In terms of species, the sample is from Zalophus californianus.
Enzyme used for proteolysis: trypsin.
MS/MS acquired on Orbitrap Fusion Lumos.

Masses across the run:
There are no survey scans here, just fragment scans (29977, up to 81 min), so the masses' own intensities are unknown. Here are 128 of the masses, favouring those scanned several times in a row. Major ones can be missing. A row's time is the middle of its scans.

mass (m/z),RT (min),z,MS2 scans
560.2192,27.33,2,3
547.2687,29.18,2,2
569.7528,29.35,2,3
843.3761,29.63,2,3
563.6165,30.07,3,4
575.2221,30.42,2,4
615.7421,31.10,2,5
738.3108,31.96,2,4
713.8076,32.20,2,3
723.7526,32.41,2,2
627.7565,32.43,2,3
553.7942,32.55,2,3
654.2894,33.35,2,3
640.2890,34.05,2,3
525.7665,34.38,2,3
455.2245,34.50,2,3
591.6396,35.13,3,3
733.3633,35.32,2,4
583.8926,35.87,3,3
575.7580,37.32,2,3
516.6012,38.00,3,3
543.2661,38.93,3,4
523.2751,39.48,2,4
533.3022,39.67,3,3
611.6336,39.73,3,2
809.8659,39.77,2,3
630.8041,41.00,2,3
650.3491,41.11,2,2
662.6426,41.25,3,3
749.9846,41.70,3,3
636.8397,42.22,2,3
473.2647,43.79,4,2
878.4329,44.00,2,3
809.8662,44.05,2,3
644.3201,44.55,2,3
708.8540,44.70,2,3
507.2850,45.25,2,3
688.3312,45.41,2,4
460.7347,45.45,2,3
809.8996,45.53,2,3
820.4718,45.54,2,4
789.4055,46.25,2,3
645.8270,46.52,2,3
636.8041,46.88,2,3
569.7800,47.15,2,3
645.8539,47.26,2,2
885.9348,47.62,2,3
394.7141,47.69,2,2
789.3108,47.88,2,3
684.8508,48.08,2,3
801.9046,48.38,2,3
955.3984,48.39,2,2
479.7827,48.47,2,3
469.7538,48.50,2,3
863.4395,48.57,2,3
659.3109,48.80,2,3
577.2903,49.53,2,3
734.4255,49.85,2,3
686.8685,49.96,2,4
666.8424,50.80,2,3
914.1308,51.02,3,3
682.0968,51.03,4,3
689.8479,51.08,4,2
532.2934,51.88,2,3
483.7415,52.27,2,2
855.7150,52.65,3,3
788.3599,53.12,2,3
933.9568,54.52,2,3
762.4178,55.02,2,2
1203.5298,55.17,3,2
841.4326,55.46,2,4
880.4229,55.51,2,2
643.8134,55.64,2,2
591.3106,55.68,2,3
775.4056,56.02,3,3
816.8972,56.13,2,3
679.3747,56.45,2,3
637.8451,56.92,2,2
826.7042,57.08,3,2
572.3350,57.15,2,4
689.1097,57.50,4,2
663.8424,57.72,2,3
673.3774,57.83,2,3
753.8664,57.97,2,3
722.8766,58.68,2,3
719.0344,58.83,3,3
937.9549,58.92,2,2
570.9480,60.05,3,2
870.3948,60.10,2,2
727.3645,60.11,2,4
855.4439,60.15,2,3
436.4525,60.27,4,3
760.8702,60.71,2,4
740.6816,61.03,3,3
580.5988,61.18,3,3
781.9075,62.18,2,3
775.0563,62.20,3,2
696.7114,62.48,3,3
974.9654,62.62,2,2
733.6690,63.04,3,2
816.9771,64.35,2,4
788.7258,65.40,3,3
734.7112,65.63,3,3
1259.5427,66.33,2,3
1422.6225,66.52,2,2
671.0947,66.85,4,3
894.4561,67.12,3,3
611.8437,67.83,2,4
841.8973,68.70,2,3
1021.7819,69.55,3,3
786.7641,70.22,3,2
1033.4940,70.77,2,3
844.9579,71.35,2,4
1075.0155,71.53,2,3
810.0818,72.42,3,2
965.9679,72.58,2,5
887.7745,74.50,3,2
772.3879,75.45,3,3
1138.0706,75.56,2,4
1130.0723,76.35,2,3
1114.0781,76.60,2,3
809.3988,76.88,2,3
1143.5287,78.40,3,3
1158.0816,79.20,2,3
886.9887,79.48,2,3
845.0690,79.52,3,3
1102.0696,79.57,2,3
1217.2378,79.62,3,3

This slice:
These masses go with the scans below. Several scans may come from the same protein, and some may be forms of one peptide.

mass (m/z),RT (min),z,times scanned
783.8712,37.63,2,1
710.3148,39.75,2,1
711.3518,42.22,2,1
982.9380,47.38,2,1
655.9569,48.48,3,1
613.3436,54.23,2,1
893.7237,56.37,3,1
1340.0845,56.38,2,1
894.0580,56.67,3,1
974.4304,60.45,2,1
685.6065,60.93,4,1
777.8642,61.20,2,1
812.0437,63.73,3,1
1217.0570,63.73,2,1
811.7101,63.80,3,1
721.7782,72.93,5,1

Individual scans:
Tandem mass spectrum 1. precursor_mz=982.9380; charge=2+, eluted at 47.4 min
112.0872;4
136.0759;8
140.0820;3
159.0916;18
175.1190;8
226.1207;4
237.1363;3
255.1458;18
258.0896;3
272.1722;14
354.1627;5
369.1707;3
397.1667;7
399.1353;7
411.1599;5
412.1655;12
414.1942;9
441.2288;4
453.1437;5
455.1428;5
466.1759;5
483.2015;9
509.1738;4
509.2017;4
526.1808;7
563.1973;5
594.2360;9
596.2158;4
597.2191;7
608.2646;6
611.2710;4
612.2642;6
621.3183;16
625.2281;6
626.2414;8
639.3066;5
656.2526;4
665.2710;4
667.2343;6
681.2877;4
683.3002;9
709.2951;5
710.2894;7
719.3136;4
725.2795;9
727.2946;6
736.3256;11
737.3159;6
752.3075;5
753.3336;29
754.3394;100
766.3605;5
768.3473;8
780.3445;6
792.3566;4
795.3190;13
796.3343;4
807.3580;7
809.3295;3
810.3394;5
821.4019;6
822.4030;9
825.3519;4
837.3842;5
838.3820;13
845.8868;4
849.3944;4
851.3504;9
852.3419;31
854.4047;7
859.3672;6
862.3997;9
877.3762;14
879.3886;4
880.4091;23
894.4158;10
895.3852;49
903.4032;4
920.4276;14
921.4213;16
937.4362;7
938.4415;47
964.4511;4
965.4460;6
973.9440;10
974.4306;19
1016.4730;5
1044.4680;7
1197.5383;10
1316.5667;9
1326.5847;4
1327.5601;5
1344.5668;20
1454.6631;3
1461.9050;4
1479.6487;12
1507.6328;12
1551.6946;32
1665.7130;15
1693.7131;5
Candidates:
* C[+57.0215]PRPQEFENGEYWPR, high
Source protein: Complement factor B (CFB, A0A6J2DV32)
What each peak is:
112.0872,imm R-NH3
136.0759,imm Y
159.0916,imm W
175.1190,y1+
255.1458,y2-NH3+
258.0896,b2+
272.1722,y2+
397.1667,b3-NH3+
414.1942,b3+
441.2288,y3-NH3+
608.2646,b10++
621.3183,y4+
639.3066,b5+
719.3136,y11-NH3++
768.3473,b6+
845.8868,y13-NH3++
854.4047,y13++
894.4158,y14-NH3++
903.4032,y7-H2O+
921.4213,y7+
973.9440,precursor-H2O++
974.4306,precursor-NH3++
1044.4680,b8+
1197.5383,y9+
1316.5667,a11+
1326.5847,y10+
1327.5601,b11-NH3+
1344.5668,b11+
1507.6328,b12+
1551.6946,y12+
1665.7130,a13+
1693.7131,b13+

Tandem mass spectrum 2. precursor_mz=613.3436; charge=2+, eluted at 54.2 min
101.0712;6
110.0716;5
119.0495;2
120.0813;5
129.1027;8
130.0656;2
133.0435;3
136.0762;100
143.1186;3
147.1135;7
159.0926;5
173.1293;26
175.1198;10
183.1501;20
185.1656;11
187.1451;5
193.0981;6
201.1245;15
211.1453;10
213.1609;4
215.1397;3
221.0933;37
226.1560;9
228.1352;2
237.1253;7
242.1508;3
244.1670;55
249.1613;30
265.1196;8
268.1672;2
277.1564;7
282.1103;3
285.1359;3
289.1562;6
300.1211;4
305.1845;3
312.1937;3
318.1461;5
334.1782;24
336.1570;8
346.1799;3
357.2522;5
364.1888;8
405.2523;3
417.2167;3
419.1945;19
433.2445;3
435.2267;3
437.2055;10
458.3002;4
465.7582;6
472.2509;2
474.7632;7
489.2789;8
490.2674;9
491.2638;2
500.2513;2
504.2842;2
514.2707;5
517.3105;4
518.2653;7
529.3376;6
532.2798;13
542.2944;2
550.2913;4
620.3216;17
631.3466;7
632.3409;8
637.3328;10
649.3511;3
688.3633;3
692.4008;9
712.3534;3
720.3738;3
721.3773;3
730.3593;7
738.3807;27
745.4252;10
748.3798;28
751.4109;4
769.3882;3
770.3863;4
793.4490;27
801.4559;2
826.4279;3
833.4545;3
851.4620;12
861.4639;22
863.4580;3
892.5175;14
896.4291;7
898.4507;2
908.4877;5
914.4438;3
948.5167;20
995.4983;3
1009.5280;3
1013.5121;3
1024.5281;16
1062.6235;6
Candidates:
* YGLVTYATIPK, high
Source protein: Complement factor B (CFB, A0A6J2DV32)
What each peak is:
129.1027,y1-H2O+
136.0762,imm Y
147.1135,y1+
193.0981,a2+
221.0933,b2+
226.1560,y2-H2O+
244.1670,y2+
312.1937,internal-TIP
318.1461,internal-TYA-H2O
334.1782,b3+
336.1570,internal-TYA
346.1799,internal-VTY-H2O
357.2522,y3+
364.1888,internal-VTY
405.2523,a4+
433.2445,b4+
435.2267,internal-VTYA
437.2055,internal-TYAT
458.3002,y4+
529.3376,y5+
692.4008,y6+
793.4490,y7+
892.5175,y8+
1062.6235,y10+

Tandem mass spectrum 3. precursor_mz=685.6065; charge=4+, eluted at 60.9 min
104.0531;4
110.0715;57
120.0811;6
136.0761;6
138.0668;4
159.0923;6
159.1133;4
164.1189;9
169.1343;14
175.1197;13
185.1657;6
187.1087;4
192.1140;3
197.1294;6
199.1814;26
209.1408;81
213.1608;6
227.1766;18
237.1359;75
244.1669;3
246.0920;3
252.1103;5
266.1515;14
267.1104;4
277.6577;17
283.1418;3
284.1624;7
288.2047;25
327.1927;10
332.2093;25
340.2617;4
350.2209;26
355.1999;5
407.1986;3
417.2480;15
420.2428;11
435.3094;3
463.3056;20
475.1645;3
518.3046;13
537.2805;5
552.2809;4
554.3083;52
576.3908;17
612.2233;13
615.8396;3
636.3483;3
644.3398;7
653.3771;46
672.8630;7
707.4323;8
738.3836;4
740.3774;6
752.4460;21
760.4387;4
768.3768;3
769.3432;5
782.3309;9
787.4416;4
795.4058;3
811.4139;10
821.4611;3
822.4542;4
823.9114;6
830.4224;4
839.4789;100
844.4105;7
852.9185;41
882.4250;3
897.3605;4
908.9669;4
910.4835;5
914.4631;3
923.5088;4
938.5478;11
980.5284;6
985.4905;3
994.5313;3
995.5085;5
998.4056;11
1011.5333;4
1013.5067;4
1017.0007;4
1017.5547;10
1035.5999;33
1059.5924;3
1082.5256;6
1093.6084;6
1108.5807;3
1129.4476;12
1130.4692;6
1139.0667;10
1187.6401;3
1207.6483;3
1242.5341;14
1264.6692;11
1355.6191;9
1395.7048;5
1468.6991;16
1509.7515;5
Candidates:
* HVIILMTDGLHNMGGDPVSVVHEIR, high
Source protein: Complement factor B (CFB, A0A6J2DV32)
What each peak is:
104.0531,imm M
110.0715,imm H
159.1133,internal-VS-CO
169.1343,internal-PV-CO
175.1197,y1+
185.1657,internal-VI-CO
187.1087,internal-VS
197.1294,internal-PV
199.1814,internal-II-CO
209.1408,a2+
213.1608,internal-VI
227.1766,internal-II
237.1359,b2+
246.0920,internal-NM
252.1103,internal-HN
266.1515,internal-PVS-H2O
267.1104,internal-HE
277.6577,y4++
284.1624,internal-PVS
288.2047,y2+
327.1927,y5++
332.2093,b3-H2O+
340.2617,internal-IIL
350.2209,b3+
417.2480,y3+
420.2428,y7++
435.3094,a4+
463.3056,b4+
518.3046,y9++
537.2805,y4-NH3+
554.3083,y4+
576.3908,b5+
615.8396,b11++
636.3483,y5-NH3+
653.3771,y5+
672.8630,b12++
707.4323,b6+
738.3836,b13++
752.4460,y6+
795.4058,b15++
821.4611,y7-H2O+
822.4542,y7-NH3+
823.9114,y15++
839.4789,y7+
844.4105,b16-NH3++
852.9185,b16++
908.9669,y17++
923.5088,b8+
938.5478,y8+
980.5284,b9+
985.4905,b19-H2O++
1017.0007,y19++
1035.5999,y9+
1082.5256,y20++
1093.6084,b10+
1139.0667,y21++
1207.6483,y11+
1264.6692,y12+
1395.7048,y13+
1509.7515,y14+

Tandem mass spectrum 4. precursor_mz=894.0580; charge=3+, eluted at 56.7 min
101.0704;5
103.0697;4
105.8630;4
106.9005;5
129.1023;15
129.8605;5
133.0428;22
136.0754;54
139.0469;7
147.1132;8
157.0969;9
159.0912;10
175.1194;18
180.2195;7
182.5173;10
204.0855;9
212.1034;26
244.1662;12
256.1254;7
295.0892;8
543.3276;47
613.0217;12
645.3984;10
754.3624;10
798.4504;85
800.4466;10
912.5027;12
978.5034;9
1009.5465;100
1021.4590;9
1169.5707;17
Candidates:
* WDGQTAIC[+57.0215]DDGAGYC[+57.0215]PNPGTPIGTR with an M+1 precursor, fairly high
Source protein: Complement factor B (CFB, A0A6J2DV32)
What each peak is:
101.0704,imm Q
133.0428,imm C(cam)
136.0754,imm Y
159.0912,imm W
175.1194,y1+
212.1034,internal-PN
543.3276,y5+
754.3624,b7-H2O+
798.4504,y8+
1009.5465,y10+
1169.5707,y11+

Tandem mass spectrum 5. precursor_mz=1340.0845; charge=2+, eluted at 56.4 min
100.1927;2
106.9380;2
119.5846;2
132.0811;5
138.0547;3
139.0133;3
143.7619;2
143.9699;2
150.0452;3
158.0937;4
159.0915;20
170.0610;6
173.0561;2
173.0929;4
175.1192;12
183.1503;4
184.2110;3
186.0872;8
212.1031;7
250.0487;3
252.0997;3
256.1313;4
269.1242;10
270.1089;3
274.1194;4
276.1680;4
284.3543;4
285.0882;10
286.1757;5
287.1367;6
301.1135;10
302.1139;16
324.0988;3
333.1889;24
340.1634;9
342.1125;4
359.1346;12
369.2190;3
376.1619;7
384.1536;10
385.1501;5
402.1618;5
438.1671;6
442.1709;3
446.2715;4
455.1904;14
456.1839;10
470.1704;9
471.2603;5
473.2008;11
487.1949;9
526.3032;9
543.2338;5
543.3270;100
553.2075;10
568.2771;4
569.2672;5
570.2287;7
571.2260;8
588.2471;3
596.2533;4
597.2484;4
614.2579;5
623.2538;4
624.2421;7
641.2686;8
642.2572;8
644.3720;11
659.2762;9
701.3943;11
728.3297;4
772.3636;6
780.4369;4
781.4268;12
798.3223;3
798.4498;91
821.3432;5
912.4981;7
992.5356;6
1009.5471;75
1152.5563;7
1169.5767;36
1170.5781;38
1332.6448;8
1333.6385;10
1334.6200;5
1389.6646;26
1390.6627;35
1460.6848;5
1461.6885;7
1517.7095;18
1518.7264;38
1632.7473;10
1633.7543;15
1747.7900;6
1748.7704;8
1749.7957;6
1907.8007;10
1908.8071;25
Candidates:
* WDGQTAIC[+57.0215]DDGAGYC[+57.0215]PNPGTPIGTR, high
Source protein: Complement factor B (CFB, A0A6J2DV32)
What each peak is:
158.0937,y1-NH3+
159.0915,imm W
173.0561,internal-DG
173.0929,internal-TA
175.1192,y1+
186.0872,internal-GQ
212.1031,internal-PN
256.1313,internal-PGT
269.1242,internal-NPG
274.1194,a2+
276.1680,y2+
286.1757,internal-TAI
287.1367,internal-GQT
301.1135,internal-DGQ
302.1139,b2+
333.1889,y3+
359.1346,b3+
402.1618,internal-DGQT
446.2715,y4+
470.1704,b4-NH3+
487.1949,b4+
526.3032,y5-NH3+
543.3270,y5+
570.2287,b5-H2O+
588.2471,b5+
641.2686,b6-H2O+
642.2572,b6-NH3+
644.3720,y6+
659.2762,b6+
701.3943,y7+
772.3636,b7+
780.4369,y8-H2O+
781.4268,y8-NH3+
798.4498,y8+
912.4981,y9+
1009.5471,y10+
1152.5563,y11-NH3+
1169.5767,y11+
1170.5781,y11+ iso1
1332.6448,y12+
1333.6385,y12+ iso1
1389.6646,y13+
1390.6627,y13+ iso1
1460.6848,y14+
1461.6885,y14+ iso1
1517.7095,y15+
1632.7473,y16+
1633.7543,y16+ iso1
1747.7900,y17+
1907.8007,y18+

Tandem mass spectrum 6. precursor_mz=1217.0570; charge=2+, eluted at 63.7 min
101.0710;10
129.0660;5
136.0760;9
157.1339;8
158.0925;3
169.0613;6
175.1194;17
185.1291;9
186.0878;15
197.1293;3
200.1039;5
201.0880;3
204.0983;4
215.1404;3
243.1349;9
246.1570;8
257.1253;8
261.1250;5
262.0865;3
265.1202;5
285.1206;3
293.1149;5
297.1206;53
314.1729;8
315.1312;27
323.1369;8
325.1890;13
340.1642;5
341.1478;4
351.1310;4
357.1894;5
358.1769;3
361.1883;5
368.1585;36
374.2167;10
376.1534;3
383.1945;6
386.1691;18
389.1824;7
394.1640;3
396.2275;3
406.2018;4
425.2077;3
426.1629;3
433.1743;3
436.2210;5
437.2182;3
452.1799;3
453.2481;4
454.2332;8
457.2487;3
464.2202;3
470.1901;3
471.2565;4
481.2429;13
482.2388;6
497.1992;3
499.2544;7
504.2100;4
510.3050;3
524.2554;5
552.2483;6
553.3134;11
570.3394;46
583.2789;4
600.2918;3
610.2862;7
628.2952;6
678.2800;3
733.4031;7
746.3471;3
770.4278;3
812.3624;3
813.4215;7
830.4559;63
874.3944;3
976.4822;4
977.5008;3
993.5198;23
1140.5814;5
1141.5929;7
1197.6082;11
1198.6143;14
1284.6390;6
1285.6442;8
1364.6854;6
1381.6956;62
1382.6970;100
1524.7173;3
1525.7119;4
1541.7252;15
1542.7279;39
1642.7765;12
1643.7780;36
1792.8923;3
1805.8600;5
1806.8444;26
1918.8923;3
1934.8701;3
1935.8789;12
Candidates:
* EGQALEYTC[+57.0215]PSGFYPYPVQAR, high
Source protein: Complement factor B (CFB, A0A6J2DV32)
What each peak is:
101.0710,imm Q
136.0760,imm Y
157.1339,internal-AL-CO
158.0925,y1-NH3+
169.0613,b2-H2O+
175.1194,y1+
185.1291,internal-AL
186.0878,internal-GQ
197.1293,internal-PV
200.1039,internal-QA
215.1404,internal-LE-CO
243.1349,internal-LE
246.1570,y2+
257.1253,internal-GQA
261.1250,internal-YP
262.0865,internal-TC[+57.0215]
265.1202,internal-YT
293.1149,internal-EY
297.1206,b3-H2O+
314.1729,internal-ALE
315.1312,b3+
325.1890,internal-PVQ
357.1894,y3-NH3+
358.1769,internal-PYP
368.1585,b4-H2O+
374.2167,y3+
376.1534,internal-EYT-H2O
386.1691,b4+
389.1824,internal-PSGF
394.1640,internal-EYT
396.2275,internal-PVQA
406.2018,internal-LEY
457.2487,internal-PYPV
471.2565,a5+
481.2429,b5-H2O+
499.2544,b5+
552.2483,internal-PSGFY
553.3134,y5-NH3+
570.3394,y5+
610.2862,b6-H2O+
628.2952,b6+
733.4031,y6+
813.4215,y7-NH3+
830.4559,y7+
874.3944,b8-H2O+
993.5198,y8+
1140.5814,y9+
1141.5929,y9+ iso1
1197.6082,y10+
1198.6143,y10+ iso1
1284.6390,y11+
1285.6442,y11+ iso1
1381.6956,y12+
1382.6970,y12+ iso1
1541.7252,y13+
1642.7765,y14+
1934.8701,y16+

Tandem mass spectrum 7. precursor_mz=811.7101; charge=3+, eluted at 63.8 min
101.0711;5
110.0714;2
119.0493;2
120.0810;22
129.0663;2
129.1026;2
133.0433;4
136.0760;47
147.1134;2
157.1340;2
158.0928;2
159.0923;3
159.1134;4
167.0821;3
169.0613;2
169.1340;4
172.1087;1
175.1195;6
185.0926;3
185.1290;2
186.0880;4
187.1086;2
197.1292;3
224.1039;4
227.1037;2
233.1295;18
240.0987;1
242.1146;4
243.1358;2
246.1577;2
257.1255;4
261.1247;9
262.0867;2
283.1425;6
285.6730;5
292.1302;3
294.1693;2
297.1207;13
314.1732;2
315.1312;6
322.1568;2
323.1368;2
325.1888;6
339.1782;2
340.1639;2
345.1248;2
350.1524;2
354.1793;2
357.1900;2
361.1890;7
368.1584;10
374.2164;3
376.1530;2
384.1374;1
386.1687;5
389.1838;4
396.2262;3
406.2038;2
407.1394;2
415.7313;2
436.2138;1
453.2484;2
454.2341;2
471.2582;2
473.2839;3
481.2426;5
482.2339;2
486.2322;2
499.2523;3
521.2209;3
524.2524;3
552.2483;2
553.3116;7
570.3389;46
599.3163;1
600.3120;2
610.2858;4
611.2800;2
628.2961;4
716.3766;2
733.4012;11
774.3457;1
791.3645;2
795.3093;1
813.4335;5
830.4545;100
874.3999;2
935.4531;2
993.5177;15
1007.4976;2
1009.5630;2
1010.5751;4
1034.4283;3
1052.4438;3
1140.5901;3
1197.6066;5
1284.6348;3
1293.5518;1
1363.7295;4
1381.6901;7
Same neutral mass as scan 6, at another charge and at about the same time. Shared peaks include that scan's y5+, y6+, y7+, y8+, y9+, y10+, y11+ and y12+.
Candidates:
* EGQALEYTC[+57.0215]PSGFYPYPVQAR, high
Source protein: Complement factor B (CFB, A0A6J2DV32)
What each peak is:
101.0711,imm Q
120.0810,imm F
133.0433,imm C(cam)
136.0760,imm Y
157.1340,internal-AL-CO
158.0928,y1-NH3+
167.0821,internal-PS-H2O
169.0613,b2-H2O+
169.1340,internal-PV-CO
175.1195,y1+
185.0926,internal-PS
185.1290,internal-AL
186.0880,internal-GQ
197.1292,internal-PV
224.1039,internal-PSG-H2O
233.1295,internal-YP-CO
242.1146,internal-PSG
243.1358,internal-LE
246.1577,y2+
257.1255,internal-GQA
261.1247,internal-YP
262.0867,internal-TC[+57.0215]
285.6730,y5++
292.1302,internal-SGF
297.1207,b3-H2O+
314.1732,internal-ALE
315.1312,b3+
325.1888,internal-PVQ
345.1248,internal-C[+57.0215]PS
357.1900,y3-NH3+
368.1584,b4-H2O+
374.2164,y3+
386.1687,b4+
389.1838,internal-PSGF
396.2262,internal-PVQA
415.7313,y7++
471.2582,a5+
473.2839,y4+
481.2426,b5-H2O+
499.2523,b5+
552.2483,internal-PSGFY
553.3116,y5-NH3+
570.3389,y5+
610.2858,b6-H2O+
628.2961,b6+
716.3766,y6-NH3+
733.4012,y6+
791.3645,b7+
813.4335,y7-NH3+
830.4545,y7+
874.3999,b8-H2O+
993.5177,y8+
1034.4283,b9-H2O+
1052.4438,b9+
1140.5901,y9+
1197.6066,y10+
1284.6348,y11+
1293.5518,b12+
1381.6901,y12+

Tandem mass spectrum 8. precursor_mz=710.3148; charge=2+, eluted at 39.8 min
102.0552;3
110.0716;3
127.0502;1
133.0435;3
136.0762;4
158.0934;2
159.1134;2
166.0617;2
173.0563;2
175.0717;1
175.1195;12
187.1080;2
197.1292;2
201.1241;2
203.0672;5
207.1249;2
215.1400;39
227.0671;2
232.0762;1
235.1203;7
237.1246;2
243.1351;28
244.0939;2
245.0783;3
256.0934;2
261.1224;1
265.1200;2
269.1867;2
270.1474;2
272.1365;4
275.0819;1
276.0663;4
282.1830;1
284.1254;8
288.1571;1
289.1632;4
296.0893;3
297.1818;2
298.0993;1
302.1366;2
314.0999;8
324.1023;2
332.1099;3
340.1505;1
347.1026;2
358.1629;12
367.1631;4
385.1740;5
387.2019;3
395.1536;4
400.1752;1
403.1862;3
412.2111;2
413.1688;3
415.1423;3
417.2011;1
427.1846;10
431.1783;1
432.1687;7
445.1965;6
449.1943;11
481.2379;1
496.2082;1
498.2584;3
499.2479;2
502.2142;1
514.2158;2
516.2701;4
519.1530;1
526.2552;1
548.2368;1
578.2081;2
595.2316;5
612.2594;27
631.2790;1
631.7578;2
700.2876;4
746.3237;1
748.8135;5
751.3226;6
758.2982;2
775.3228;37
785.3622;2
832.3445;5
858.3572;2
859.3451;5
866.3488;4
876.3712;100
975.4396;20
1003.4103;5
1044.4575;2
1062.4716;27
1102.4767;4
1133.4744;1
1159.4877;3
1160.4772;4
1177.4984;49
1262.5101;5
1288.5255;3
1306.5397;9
Candidates:
* LEDSVTYYC[+57.0215]NR, high
Source protein: Complement factor B (CFB, A0A6J2DV32)
What each peak is:
102.0552,imm E
133.0435,imm C(cam)
136.0762,imm Y
158.0934,y1-NH3+
159.1134,internal-SV-CO
175.0717,internal-DS-CO
175.1195,y1+
187.1080,internal-SV
201.1241,internal-VT
203.0672,internal-DS
215.1400,a2+
227.0671,internal-ED-H2O
237.1246,internal-TY-CO
243.1351,b2+
245.0783,internal-ED
265.1200,internal-TY
270.1474,internal-SVT-H2O
272.1365,y2-NH3+
275.0819,internal-C[+57.0215]N
284.1254,internal-DSV-H2O
288.1571,internal-SVT
289.1632,y2+
302.1366,internal-DSV
314.0999,internal-EDS-H2O
324.1023,internal-YC[+57.0215]
332.1099,internal-EDS
340.1505,b3-H2O+
358.1629,b3+
403.1862,internal-DSVT
417.2011,a4+
427.1846,b4-H2O+
431.1783,internal-EDSV
432.1687,y3-NH3+
445.1965,b4+
449.1943,y3+
526.2552,b5-H2O+
595.2316,y4-NH3+
612.2594,y4+
758.2982,y5-NH3+
775.3228,y5+
858.3572,y6-H2O+
859.3451,y6-NH3+
876.3712,y6+
975.4396,y7+
1044.4575,y8-H2O+
1062.4716,y8+
1159.4877,y9-H2O+
1160.4772,y9-NH3+
1177.4984,y9+
1288.5255,y10-H2O+
1306.5397,y10+
Probably co-isolated: GDAC[+57.0215]DIPHC[+57.0215]VHDC[+57.0215]GFPDR, charge 3, m/z 709.95; its peaks: b2+ 173.0563, b3+ 244.0939, y3+ 387.2019, b5+ 519.1530, y6+ 751.3226, b8+ 866.3488, y8+ 1003.4103, y9+ 1102.4767, b11+ 1262.5101

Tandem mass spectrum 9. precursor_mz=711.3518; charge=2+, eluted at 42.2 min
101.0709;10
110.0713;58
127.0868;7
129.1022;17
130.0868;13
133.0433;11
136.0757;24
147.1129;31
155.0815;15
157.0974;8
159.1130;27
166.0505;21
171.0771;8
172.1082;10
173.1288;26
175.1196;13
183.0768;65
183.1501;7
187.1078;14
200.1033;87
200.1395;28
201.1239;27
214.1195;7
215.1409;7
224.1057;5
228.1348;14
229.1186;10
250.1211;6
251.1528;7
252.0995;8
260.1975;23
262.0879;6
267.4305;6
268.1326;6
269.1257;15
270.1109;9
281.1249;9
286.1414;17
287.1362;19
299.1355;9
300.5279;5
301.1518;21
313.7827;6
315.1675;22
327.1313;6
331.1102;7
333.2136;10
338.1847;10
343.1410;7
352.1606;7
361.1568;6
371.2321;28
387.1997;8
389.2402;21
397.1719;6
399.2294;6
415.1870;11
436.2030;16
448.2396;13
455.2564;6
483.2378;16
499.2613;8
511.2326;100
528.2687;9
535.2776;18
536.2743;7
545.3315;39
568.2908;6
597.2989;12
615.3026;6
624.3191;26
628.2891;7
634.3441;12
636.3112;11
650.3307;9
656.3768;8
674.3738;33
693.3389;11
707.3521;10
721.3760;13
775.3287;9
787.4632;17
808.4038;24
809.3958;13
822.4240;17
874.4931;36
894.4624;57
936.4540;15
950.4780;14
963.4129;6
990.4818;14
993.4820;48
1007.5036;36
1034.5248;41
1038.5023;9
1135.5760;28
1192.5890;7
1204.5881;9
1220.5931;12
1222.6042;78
Candidates:
* AQSTC[+57.0215]SLEGVEIK, high
Source protein: Complement factor B (CFB, A0A6J2DV32)
What each peak is:
101.0709,imm Q
129.1022,y1-H2O+
130.0868,y1-NH3+
133.0433,imm C(cam)
147.1129,y1+
172.1082,a2+
183.0768,b2-NH3+
200.1033,b2+
260.1975,y2+
268.1326,internal-EGV-H2O
269.1257,b3-H2O+
270.1109,b3-NH3+
286.1414,internal-EGV
287.1362,b3+
361.1568,internal-C[+57.0215]SL
371.2321,y3-H2O+
389.2402,y3+
415.1870,internal-EGVE
545.3315,y5+
568.2908,y10++
674.3738,y6+
787.4632,y7+
874.4931,y8+
1034.5248,y9+
1135.5760,y10+
1204.5881,y11-H2O+
1222.6042,y11+

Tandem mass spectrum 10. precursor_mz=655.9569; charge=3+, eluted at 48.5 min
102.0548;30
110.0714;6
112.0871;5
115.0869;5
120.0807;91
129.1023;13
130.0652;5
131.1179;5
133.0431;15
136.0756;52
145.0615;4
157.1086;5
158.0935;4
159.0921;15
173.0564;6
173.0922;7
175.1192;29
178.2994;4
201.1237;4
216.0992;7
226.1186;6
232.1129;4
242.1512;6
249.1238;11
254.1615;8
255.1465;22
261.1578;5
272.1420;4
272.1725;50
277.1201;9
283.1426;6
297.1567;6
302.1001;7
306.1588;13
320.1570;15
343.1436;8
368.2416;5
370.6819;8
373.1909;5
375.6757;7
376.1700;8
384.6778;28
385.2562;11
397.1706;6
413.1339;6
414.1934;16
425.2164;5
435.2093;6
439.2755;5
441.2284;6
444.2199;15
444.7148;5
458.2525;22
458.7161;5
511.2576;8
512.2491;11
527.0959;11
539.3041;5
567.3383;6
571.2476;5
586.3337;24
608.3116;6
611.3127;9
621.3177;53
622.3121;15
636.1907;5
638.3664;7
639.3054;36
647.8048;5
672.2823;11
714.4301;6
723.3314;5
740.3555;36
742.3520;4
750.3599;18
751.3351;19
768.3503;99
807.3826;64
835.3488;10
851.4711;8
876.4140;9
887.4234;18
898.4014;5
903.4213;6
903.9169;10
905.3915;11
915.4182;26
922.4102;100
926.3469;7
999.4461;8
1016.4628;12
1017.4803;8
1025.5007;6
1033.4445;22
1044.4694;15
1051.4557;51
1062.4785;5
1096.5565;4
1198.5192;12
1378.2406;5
Relative to scan 1, this peptide measures about 0.99 Da heavier. Shared peaks include that scan's b3+, b5+, b6+, b8+, y1+, y2+ and y4+. Moved by the same mass: scan 1's y7+ to 922.4102, y9+ to 1198.5192.
Candidates:
* C[+57.0215]PRPQEFEN[+0.9840]GEYWPR, high
Source protein: Complement factor B (CFB, A0A6J2DV32)
What each peak is:
102.0548,imm E
112.0871,imm R-NH3
120.0807,imm F
133.0431,a1+
136.0756,imm Y
145.0615,internal-N[+0.9840]G-CO
157.1086,y1-H2O+
158.0935,y1-NH3+
159.0921,imm W
173.0564,internal-N[+0.9840]G
175.1192,y1+
226.1186,internal-PQ
249.1238,internal-EF-CO
254.1615,y2-H2O+
255.1465,y2-NH3+
272.1725,y2+
277.1201,internal-EF
302.1001,internal-EN[+0.9840]G
320.1570,b5++
384.6778,b6++
397.1706,b3-NH3+
414.1934,b3+
441.2284,y3-NH3+
458.2525,y3+
571.2476,b9-H2O++
611.3127,a5+
621.3177,y4+
639.3054,b5+
740.3555,a6+
750.3599,y5+
768.3503,b6+
807.3826,y6+
887.4234,a7+
903.4213,y14++
903.9169,y14++ iso1
915.4182,b7+
922.4102,y7+
1016.4628,a8+
1033.4445,y8-H2O+
1044.4694,b8+
1051.4557,y8+
1198.5192,y9+

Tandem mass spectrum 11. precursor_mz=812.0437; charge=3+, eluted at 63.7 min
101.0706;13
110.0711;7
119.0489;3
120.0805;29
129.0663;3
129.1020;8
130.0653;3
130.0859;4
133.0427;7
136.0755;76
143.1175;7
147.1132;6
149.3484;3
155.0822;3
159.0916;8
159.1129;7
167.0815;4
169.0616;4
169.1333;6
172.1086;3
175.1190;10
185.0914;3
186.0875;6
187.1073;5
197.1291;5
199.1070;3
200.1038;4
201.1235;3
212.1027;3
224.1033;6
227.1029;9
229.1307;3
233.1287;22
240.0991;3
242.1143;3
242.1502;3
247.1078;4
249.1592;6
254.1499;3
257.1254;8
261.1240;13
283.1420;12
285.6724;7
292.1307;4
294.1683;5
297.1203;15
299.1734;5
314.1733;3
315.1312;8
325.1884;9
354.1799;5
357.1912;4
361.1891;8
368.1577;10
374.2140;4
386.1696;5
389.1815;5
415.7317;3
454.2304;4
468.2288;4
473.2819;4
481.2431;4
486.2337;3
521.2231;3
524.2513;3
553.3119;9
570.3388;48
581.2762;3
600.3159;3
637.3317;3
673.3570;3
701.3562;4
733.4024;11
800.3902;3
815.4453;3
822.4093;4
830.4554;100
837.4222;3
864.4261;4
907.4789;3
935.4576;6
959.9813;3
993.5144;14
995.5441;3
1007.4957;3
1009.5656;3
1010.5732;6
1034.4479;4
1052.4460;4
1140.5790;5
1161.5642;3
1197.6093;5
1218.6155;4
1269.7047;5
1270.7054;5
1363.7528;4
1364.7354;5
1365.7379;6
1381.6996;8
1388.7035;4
Candidates:
* EGQALEYTC[+57.0215]PSGFYPYPVQAR with an M+1 precursor, high
Source protein: Complement factor B (CFB, A0A6J2DV32)
What each peak is:
101.0706,imm Q
120.0805,imm F
133.0427,imm C(cam)
136.0755,imm Y
167.0815,internal-PS-H2O
169.0616,b2-H2O+
169.1333,internal-PV-CO
172.1086,internal-QA-CO
175.1190,y1+
185.0914,internal-PS
186.0875,internal-GQ
197.1291,internal-PV
200.1038,internal-QA
224.1033,internal-PSG-H2O
229.1307,y2-NH3+
233.1287,internal-YP-CO
242.1143,internal-PSG
257.1254,internal-GQA
261.1240,internal-YP
285.6724,y5++
292.1307,internal-SGF
297.1203,b3-H2O+
299.1734,internal-VQA
314.1733,internal-ALE
315.1312,b3+
325.1884,internal-PVQ
357.1912,y3-NH3+
368.1577,b4-H2O+
374.2140,y3+
386.1696,b4+
389.1815,internal-PSGF
415.7317,y7++
473.2819,y4+
481.2431,b5-H2O+
553.3119,y5-NH3+
570.3388,y5+
733.4024,y6+
830.4554,y7+
993.5144,y8+
1052.4460,b9+
1140.5790,y9+
1197.6093,y10+
1381.6996,y12+

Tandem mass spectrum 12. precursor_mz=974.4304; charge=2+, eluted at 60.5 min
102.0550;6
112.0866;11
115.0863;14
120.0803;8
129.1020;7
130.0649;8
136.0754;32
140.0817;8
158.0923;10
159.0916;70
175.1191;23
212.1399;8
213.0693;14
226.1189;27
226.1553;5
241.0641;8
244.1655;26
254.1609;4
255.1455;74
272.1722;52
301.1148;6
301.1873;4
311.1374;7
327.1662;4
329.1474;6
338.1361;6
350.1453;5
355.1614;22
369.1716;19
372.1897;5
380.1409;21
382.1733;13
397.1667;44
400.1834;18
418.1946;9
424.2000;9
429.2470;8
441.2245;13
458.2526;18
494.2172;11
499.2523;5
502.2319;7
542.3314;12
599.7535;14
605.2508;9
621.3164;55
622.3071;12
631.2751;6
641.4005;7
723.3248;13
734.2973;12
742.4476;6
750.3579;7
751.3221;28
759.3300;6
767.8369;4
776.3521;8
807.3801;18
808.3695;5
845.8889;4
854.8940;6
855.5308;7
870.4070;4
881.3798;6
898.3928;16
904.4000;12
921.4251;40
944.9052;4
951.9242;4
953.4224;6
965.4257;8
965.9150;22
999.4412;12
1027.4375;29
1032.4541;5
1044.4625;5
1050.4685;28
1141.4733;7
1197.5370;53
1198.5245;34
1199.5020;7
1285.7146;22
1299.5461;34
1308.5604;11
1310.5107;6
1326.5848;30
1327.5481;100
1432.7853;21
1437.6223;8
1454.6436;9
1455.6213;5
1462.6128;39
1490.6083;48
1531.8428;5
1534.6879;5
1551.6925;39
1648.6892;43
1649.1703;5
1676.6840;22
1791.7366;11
Compared with scan 1, this peptide measures about 17.02 Da lighter. Recurring here: that scan's y1+, y2+, y4+, y7+, y9+, y10+ and y12+. Shifted by that mass, divided by the ion's charge: scan 1's b6+ to 751.3221, b8+ to 1027.4375, b10++ to 599.7535, b11+ to 1327.5481, b12+ to 1490.6083.
Candidates:
* C[+39.9949]PRPQEFENGEYWPR, medium
Source protein: Complement factor B (CFB, A0A6J2DV32), if the peptide is right
What each peak is:
102.0550,imm E
112.0866,imm R-NH3
120.0803,imm F
136.0754,imm Y
158.0923,y1-NH3+
159.0916,imm W
175.1191,y1+
213.0693,a2+
226.1189,internal-PQ
241.0641,b2+
254.1609,y2-H2O+
255.1455,y2-NH3+
272.1722,y2+
301.1148,internal-ENG
355.1614,internal-PQE
369.1716,a3+
380.1409,b3-NH3+
397.1667,b3+
441.2245,y3-NH3+
458.2526,y3+
494.2172,b4+
502.2319,internal-PQEF
599.7535,b10++
605.2508,b5-NH3+
621.3164,y4+
631.2751,internal-PQEFE
723.3248,a6+
734.2973,b6-NH3+
750.3579,y5+
751.3221,b6+
767.8369,y12-NH3++
776.3521,y12++
807.3801,y6+
845.8889,y13-NH3++
898.3928,b7+
904.4000,y7-NH3+
921.4251,y7+
965.4257,precursor-H2O++
965.9150,precursor-NH3++
999.4412,a8+
1027.4375,b8+
1032.4541,y8-H2O+
1050.4685,y8+
1141.4733,b9+
1197.5370,y9+
1299.5461,a11+
1308.5604,y10-H2O+
1310.5107,b11-NH3+
1326.5848,y10+
1327.5481,b11+
1437.6223,y11-NH3+
1454.6436,y11+
1462.6128,a12+
1490.6083,b12+
1551.6925,y12+
1648.6892,a13+
1676.6840,b13+

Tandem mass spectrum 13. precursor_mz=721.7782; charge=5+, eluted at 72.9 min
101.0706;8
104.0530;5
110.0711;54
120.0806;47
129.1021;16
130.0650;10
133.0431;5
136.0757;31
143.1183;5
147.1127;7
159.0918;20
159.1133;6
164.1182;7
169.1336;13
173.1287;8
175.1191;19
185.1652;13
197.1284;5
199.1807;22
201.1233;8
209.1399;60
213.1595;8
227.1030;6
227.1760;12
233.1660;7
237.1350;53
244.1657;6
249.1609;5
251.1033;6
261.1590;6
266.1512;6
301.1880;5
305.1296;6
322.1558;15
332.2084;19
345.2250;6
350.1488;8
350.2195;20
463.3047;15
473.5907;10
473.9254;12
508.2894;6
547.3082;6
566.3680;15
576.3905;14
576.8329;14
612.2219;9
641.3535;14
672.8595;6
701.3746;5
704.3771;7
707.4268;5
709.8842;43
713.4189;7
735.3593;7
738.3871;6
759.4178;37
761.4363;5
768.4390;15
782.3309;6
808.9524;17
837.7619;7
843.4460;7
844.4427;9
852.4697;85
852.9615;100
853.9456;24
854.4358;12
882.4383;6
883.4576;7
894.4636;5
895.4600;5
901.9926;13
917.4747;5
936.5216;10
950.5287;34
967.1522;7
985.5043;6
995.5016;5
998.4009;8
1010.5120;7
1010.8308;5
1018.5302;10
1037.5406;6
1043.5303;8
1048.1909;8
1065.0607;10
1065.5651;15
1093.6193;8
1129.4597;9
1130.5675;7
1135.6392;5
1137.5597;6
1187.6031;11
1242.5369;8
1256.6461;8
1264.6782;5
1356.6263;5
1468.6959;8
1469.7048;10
Candidates:
* HVIILMTDGLHNMGGDPVSVVHEIRDFLYIGR with an M+1 precursor, high
Source protein: Complement factor B (CFB, A0A6J2DV32)
What each peak is:
104.0530,imm M
110.0711,imm H
120.0806,imm F
136.0757,imm Y
169.1336,internal-PV-CO
175.1191,y1+
185.1652,internal-VI-CO
197.1284,internal-PV
199.1807,internal-II-CO
209.1399,a2+
213.1595,internal-VI
227.1760,internal-II
233.1660,internal-FL-CO
237.1350,b2+
261.1590,internal-FL
332.2084,b3-H2O+
345.2250,y3+
350.2195,b3+
463.3047,b4+
473.5907,y11+++
473.9254,y11+++ iso1
508.2894,y4+
547.3082,b10++
576.3905,b5+
576.8329,y9++
641.3535,y10++
672.8595,b12++
701.3746,y11-NH3++
707.4268,b6+
709.8842,y11++
738.3871,b13++
759.4178,y12++
768.4390,y6+
808.9524,y13++
837.7619,y22+++
852.4697,y14++
883.4576,y7+
894.4636,y24+++
901.9926,y15++
950.5287,y16++
1065.0607,y19++
1065.5651,y19++ iso1
1093.6193,b10+
1135.6392,y9-NH3+
1187.6031,y21++
1264.6782,y10-NH3+

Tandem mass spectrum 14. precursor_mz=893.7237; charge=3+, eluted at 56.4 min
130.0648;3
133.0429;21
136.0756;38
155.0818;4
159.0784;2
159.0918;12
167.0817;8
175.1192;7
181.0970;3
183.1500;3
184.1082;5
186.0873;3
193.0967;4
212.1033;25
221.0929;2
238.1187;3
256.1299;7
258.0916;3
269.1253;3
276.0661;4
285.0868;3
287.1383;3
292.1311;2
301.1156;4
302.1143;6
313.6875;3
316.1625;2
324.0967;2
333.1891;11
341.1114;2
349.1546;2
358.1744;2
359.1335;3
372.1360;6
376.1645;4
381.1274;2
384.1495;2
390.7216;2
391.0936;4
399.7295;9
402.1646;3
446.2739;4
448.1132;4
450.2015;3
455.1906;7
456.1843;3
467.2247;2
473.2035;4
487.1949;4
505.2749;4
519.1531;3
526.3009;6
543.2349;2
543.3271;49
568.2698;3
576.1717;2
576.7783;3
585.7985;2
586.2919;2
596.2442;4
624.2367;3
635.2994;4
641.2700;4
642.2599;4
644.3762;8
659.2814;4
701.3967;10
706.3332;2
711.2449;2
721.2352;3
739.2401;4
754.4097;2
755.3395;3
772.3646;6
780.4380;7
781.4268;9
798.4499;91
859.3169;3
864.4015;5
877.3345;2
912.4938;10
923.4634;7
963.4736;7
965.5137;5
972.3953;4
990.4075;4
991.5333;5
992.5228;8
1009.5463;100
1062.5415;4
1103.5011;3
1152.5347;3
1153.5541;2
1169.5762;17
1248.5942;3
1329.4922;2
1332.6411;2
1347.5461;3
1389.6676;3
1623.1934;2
The same neutral mass as scan 5, in a different charge state and at about the same time. Recurring here: scan 5's y6+, y7+, y8+, y9+, y10+, y11+, y12+ and y13+.
Candidates:
* WDGQTAIC[+57.0215]DDGAGYC[+57.0215]PNPGTPIGTR, high
Source protein: Complement factor B (CFB, A0A6J2DV32)
What each peak is:
133.0429,imm C(cam)
136.0756,imm Y
155.0818,internal-PG
159.0784,internal-GT
159.0918,imm W
175.1192,y1+
184.1082,internal-PN-CO
186.0873,internal-GQ
193.0967,internal-GY-CO
212.1033,internal-PN
221.0929,internal-GY
238.1187,internal-PGT-H2O
256.1299,internal-PGT
258.0916,internal-C[+57.0215]P
269.1253,internal-NPG
276.0661,internal-C[+57.0215]D
287.1383,internal-GQT
292.1311,internal-AGY
301.1156,internal-DGQ
302.1143,b2+
313.6875,y6-H2O++
316.1625,y3-NH3+
333.1891,y3+
349.1546,internal-GAGY
358.1744,internal-GQTA
359.1335,b3+
372.1360,internal-C[+57.0215]PN
381.1274,internal-GYC[+57.0215]
390.7216,y8-H2O++
391.0936,internal-C[+57.0215]DD
399.7295,y8++
402.1646,internal-DGQT
446.2739,y4+
448.1132,internal-C[+57.0215]DDG
467.2247,internal-PNPGT
487.1949,b4+
505.2749,y10++
526.3009,y5-NH3+
543.3271,y5+
576.7783,y11-NH3++
641.2700,b6-H2O+
642.2599,b6-NH3+
644.3762,y6+
659.2814,b6+
701.3967,y7+
755.3395,b7-NH3+
772.3646,b7+
780.4380,y8-H2O+
781.4268,y8-NH3+
798.4499,y8+
912.4938,y9+
991.5333,y10-H2O+
992.5228,y10-NH3+
1009.5463,y10+
1169.5762,y11+
1332.6411,y12+
1389.6676,y13+

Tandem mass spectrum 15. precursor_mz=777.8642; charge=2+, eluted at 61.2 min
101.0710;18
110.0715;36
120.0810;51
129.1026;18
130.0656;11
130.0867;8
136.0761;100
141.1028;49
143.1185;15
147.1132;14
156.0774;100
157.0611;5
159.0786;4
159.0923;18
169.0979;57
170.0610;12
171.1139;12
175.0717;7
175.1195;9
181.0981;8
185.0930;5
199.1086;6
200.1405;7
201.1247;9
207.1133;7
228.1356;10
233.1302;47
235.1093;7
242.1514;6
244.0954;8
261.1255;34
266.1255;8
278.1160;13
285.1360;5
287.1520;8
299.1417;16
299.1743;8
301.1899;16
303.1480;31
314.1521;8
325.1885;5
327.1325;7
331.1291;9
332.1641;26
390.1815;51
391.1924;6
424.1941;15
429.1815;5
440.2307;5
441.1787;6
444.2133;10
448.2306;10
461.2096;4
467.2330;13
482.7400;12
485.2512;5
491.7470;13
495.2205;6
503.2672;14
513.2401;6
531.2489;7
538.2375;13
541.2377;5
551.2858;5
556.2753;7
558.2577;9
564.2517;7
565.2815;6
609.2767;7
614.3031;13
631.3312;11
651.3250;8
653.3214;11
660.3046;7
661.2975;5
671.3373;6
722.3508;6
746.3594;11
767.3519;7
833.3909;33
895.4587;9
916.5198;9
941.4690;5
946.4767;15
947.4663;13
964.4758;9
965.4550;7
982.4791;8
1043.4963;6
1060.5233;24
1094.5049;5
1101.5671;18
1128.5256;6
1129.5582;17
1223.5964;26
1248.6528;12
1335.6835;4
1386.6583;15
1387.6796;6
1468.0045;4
Candidates:
* APYYNLSDQISFH, high
Source protein: Complement factor B (CFB, A0A6J2DV32)
What each peak is:
101.0710,imm Q
110.0715,imm H
120.0810,imm F
136.0761,imm Y
141.1028,a2+
156.0774,y1+
169.0979,b2+
200.1405,internal-NL-CO
201.1247,internal-LS
207.1133,internal-SF-CO
228.1356,internal-NL
233.1302,internal-PY-CO
235.1093,internal-SF
242.1514,internal-QI
244.0954,internal-DQ
261.1255,internal-PY
278.1160,internal-YN
285.1360,y2-H2O+
303.1480,y2+
314.1521,b3-H2O+
331.1291,internal-SDQ
332.1641,b3+
390.1815,y3+
424.1941,internal-PYY
441.1787,internal-YYN
444.2133,internal-LSDQ
467.2330,a4+
485.2512,y4-H2O+
495.2205,b4+
503.2672,y4+
538.2375,internal-PYYN
609.2767,b5+
614.3031,y5-NH3+
631.3312,y5+
651.3250,internal-PYYNL
722.3508,b6+
746.3594,y6+
833.3909,y7+
946.4767,y8+
1043.4963,y9-NH3+
1060.5233,y9+
1223.5964,y10+
1386.6583,y11+

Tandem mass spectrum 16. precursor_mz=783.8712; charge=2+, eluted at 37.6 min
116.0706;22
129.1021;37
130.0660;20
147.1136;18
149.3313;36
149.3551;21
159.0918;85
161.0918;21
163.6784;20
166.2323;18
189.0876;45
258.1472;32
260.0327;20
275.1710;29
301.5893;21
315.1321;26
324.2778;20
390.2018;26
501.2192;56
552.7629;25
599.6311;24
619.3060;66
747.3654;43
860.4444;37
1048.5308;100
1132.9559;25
Candidates:
* STGSWSTLQTQDQK, high
Source protein: Complement factor B (CFB, A0A6J2DV32)
What each peak is:
129.1021,y1-H2O+
147.1136,y1+
159.0918,imm W
161.0918,a2+
189.0876,b2+
258.1472,y2-NH3+
275.1710,y2+
315.1321,b4-H2O+
390.2018,y3+
619.3060,y5+
747.3654,y6+
860.4444,y7+
1048.5308,y9+

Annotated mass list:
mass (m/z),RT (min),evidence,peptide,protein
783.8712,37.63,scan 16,STGSWSTLQTQDQK,CFB
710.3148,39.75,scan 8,LEDSVTYYC[+57.0215]NR,CFB
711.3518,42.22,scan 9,AQSTC[+57.0215]SLEGVEIK,CFB
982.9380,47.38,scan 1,C[+57.0215]PRPQEFENGEYWPR,CFB
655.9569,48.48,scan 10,C[+57.0215]PRPQEFEN[+0.9840]GEYWPR,CFB
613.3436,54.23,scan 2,YGLVTYATIPK,CFB
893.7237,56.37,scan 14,WDGQTAIC[+57.0215]DDGAGYC[+57.0215]PNPGTPIGTR,CFB
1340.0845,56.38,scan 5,WDGQTAIC[+57.0215]DDGAGYC[+57.0215]PNPGTPIGTR,CFB
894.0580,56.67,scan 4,WDGQTAIC[+57.0215]DDGAGYC[+57.0215]PNPGTPIGTR with an M+1 precursor,CFB
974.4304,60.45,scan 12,C[+39.9949]PRPQEFENGEYWPR (uncertain),"CFB, if the peptide is right"
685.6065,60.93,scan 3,HVIILMTDGLHNMGGDPVSVVHEIR,CFB
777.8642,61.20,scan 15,APYYNLSDQISFH,CFB
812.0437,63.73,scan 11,EGQALEYTC[+57.0215]PSGFYPYPVQAR with an M+1 precursor,CFB
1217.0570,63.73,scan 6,EGQALEYTC[+57.0215]PSGFYPYPVQAR,CFB
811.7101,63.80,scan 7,EGQALEYTC[+57.0215]PSGFYPYPVQAR,CFB
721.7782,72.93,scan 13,HVIILMTDGLHNMGGDPVSVVHEIRDFLYIGR with an M+1 precursor,CFB

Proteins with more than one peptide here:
- Scans 1, 2, 3, 4, 5, 6, 7, 8, 9, 10, 11, 13, 14, 15 and 16: 10 peptides of Complement factor B (CFB, A0A6J2DV32). These scans cover residues 33-45, 54-74, 78-91, 103-130, 151-175, 183-193, 309-319 and 382-413 of its 768 residues. Scan 12 may belong here too.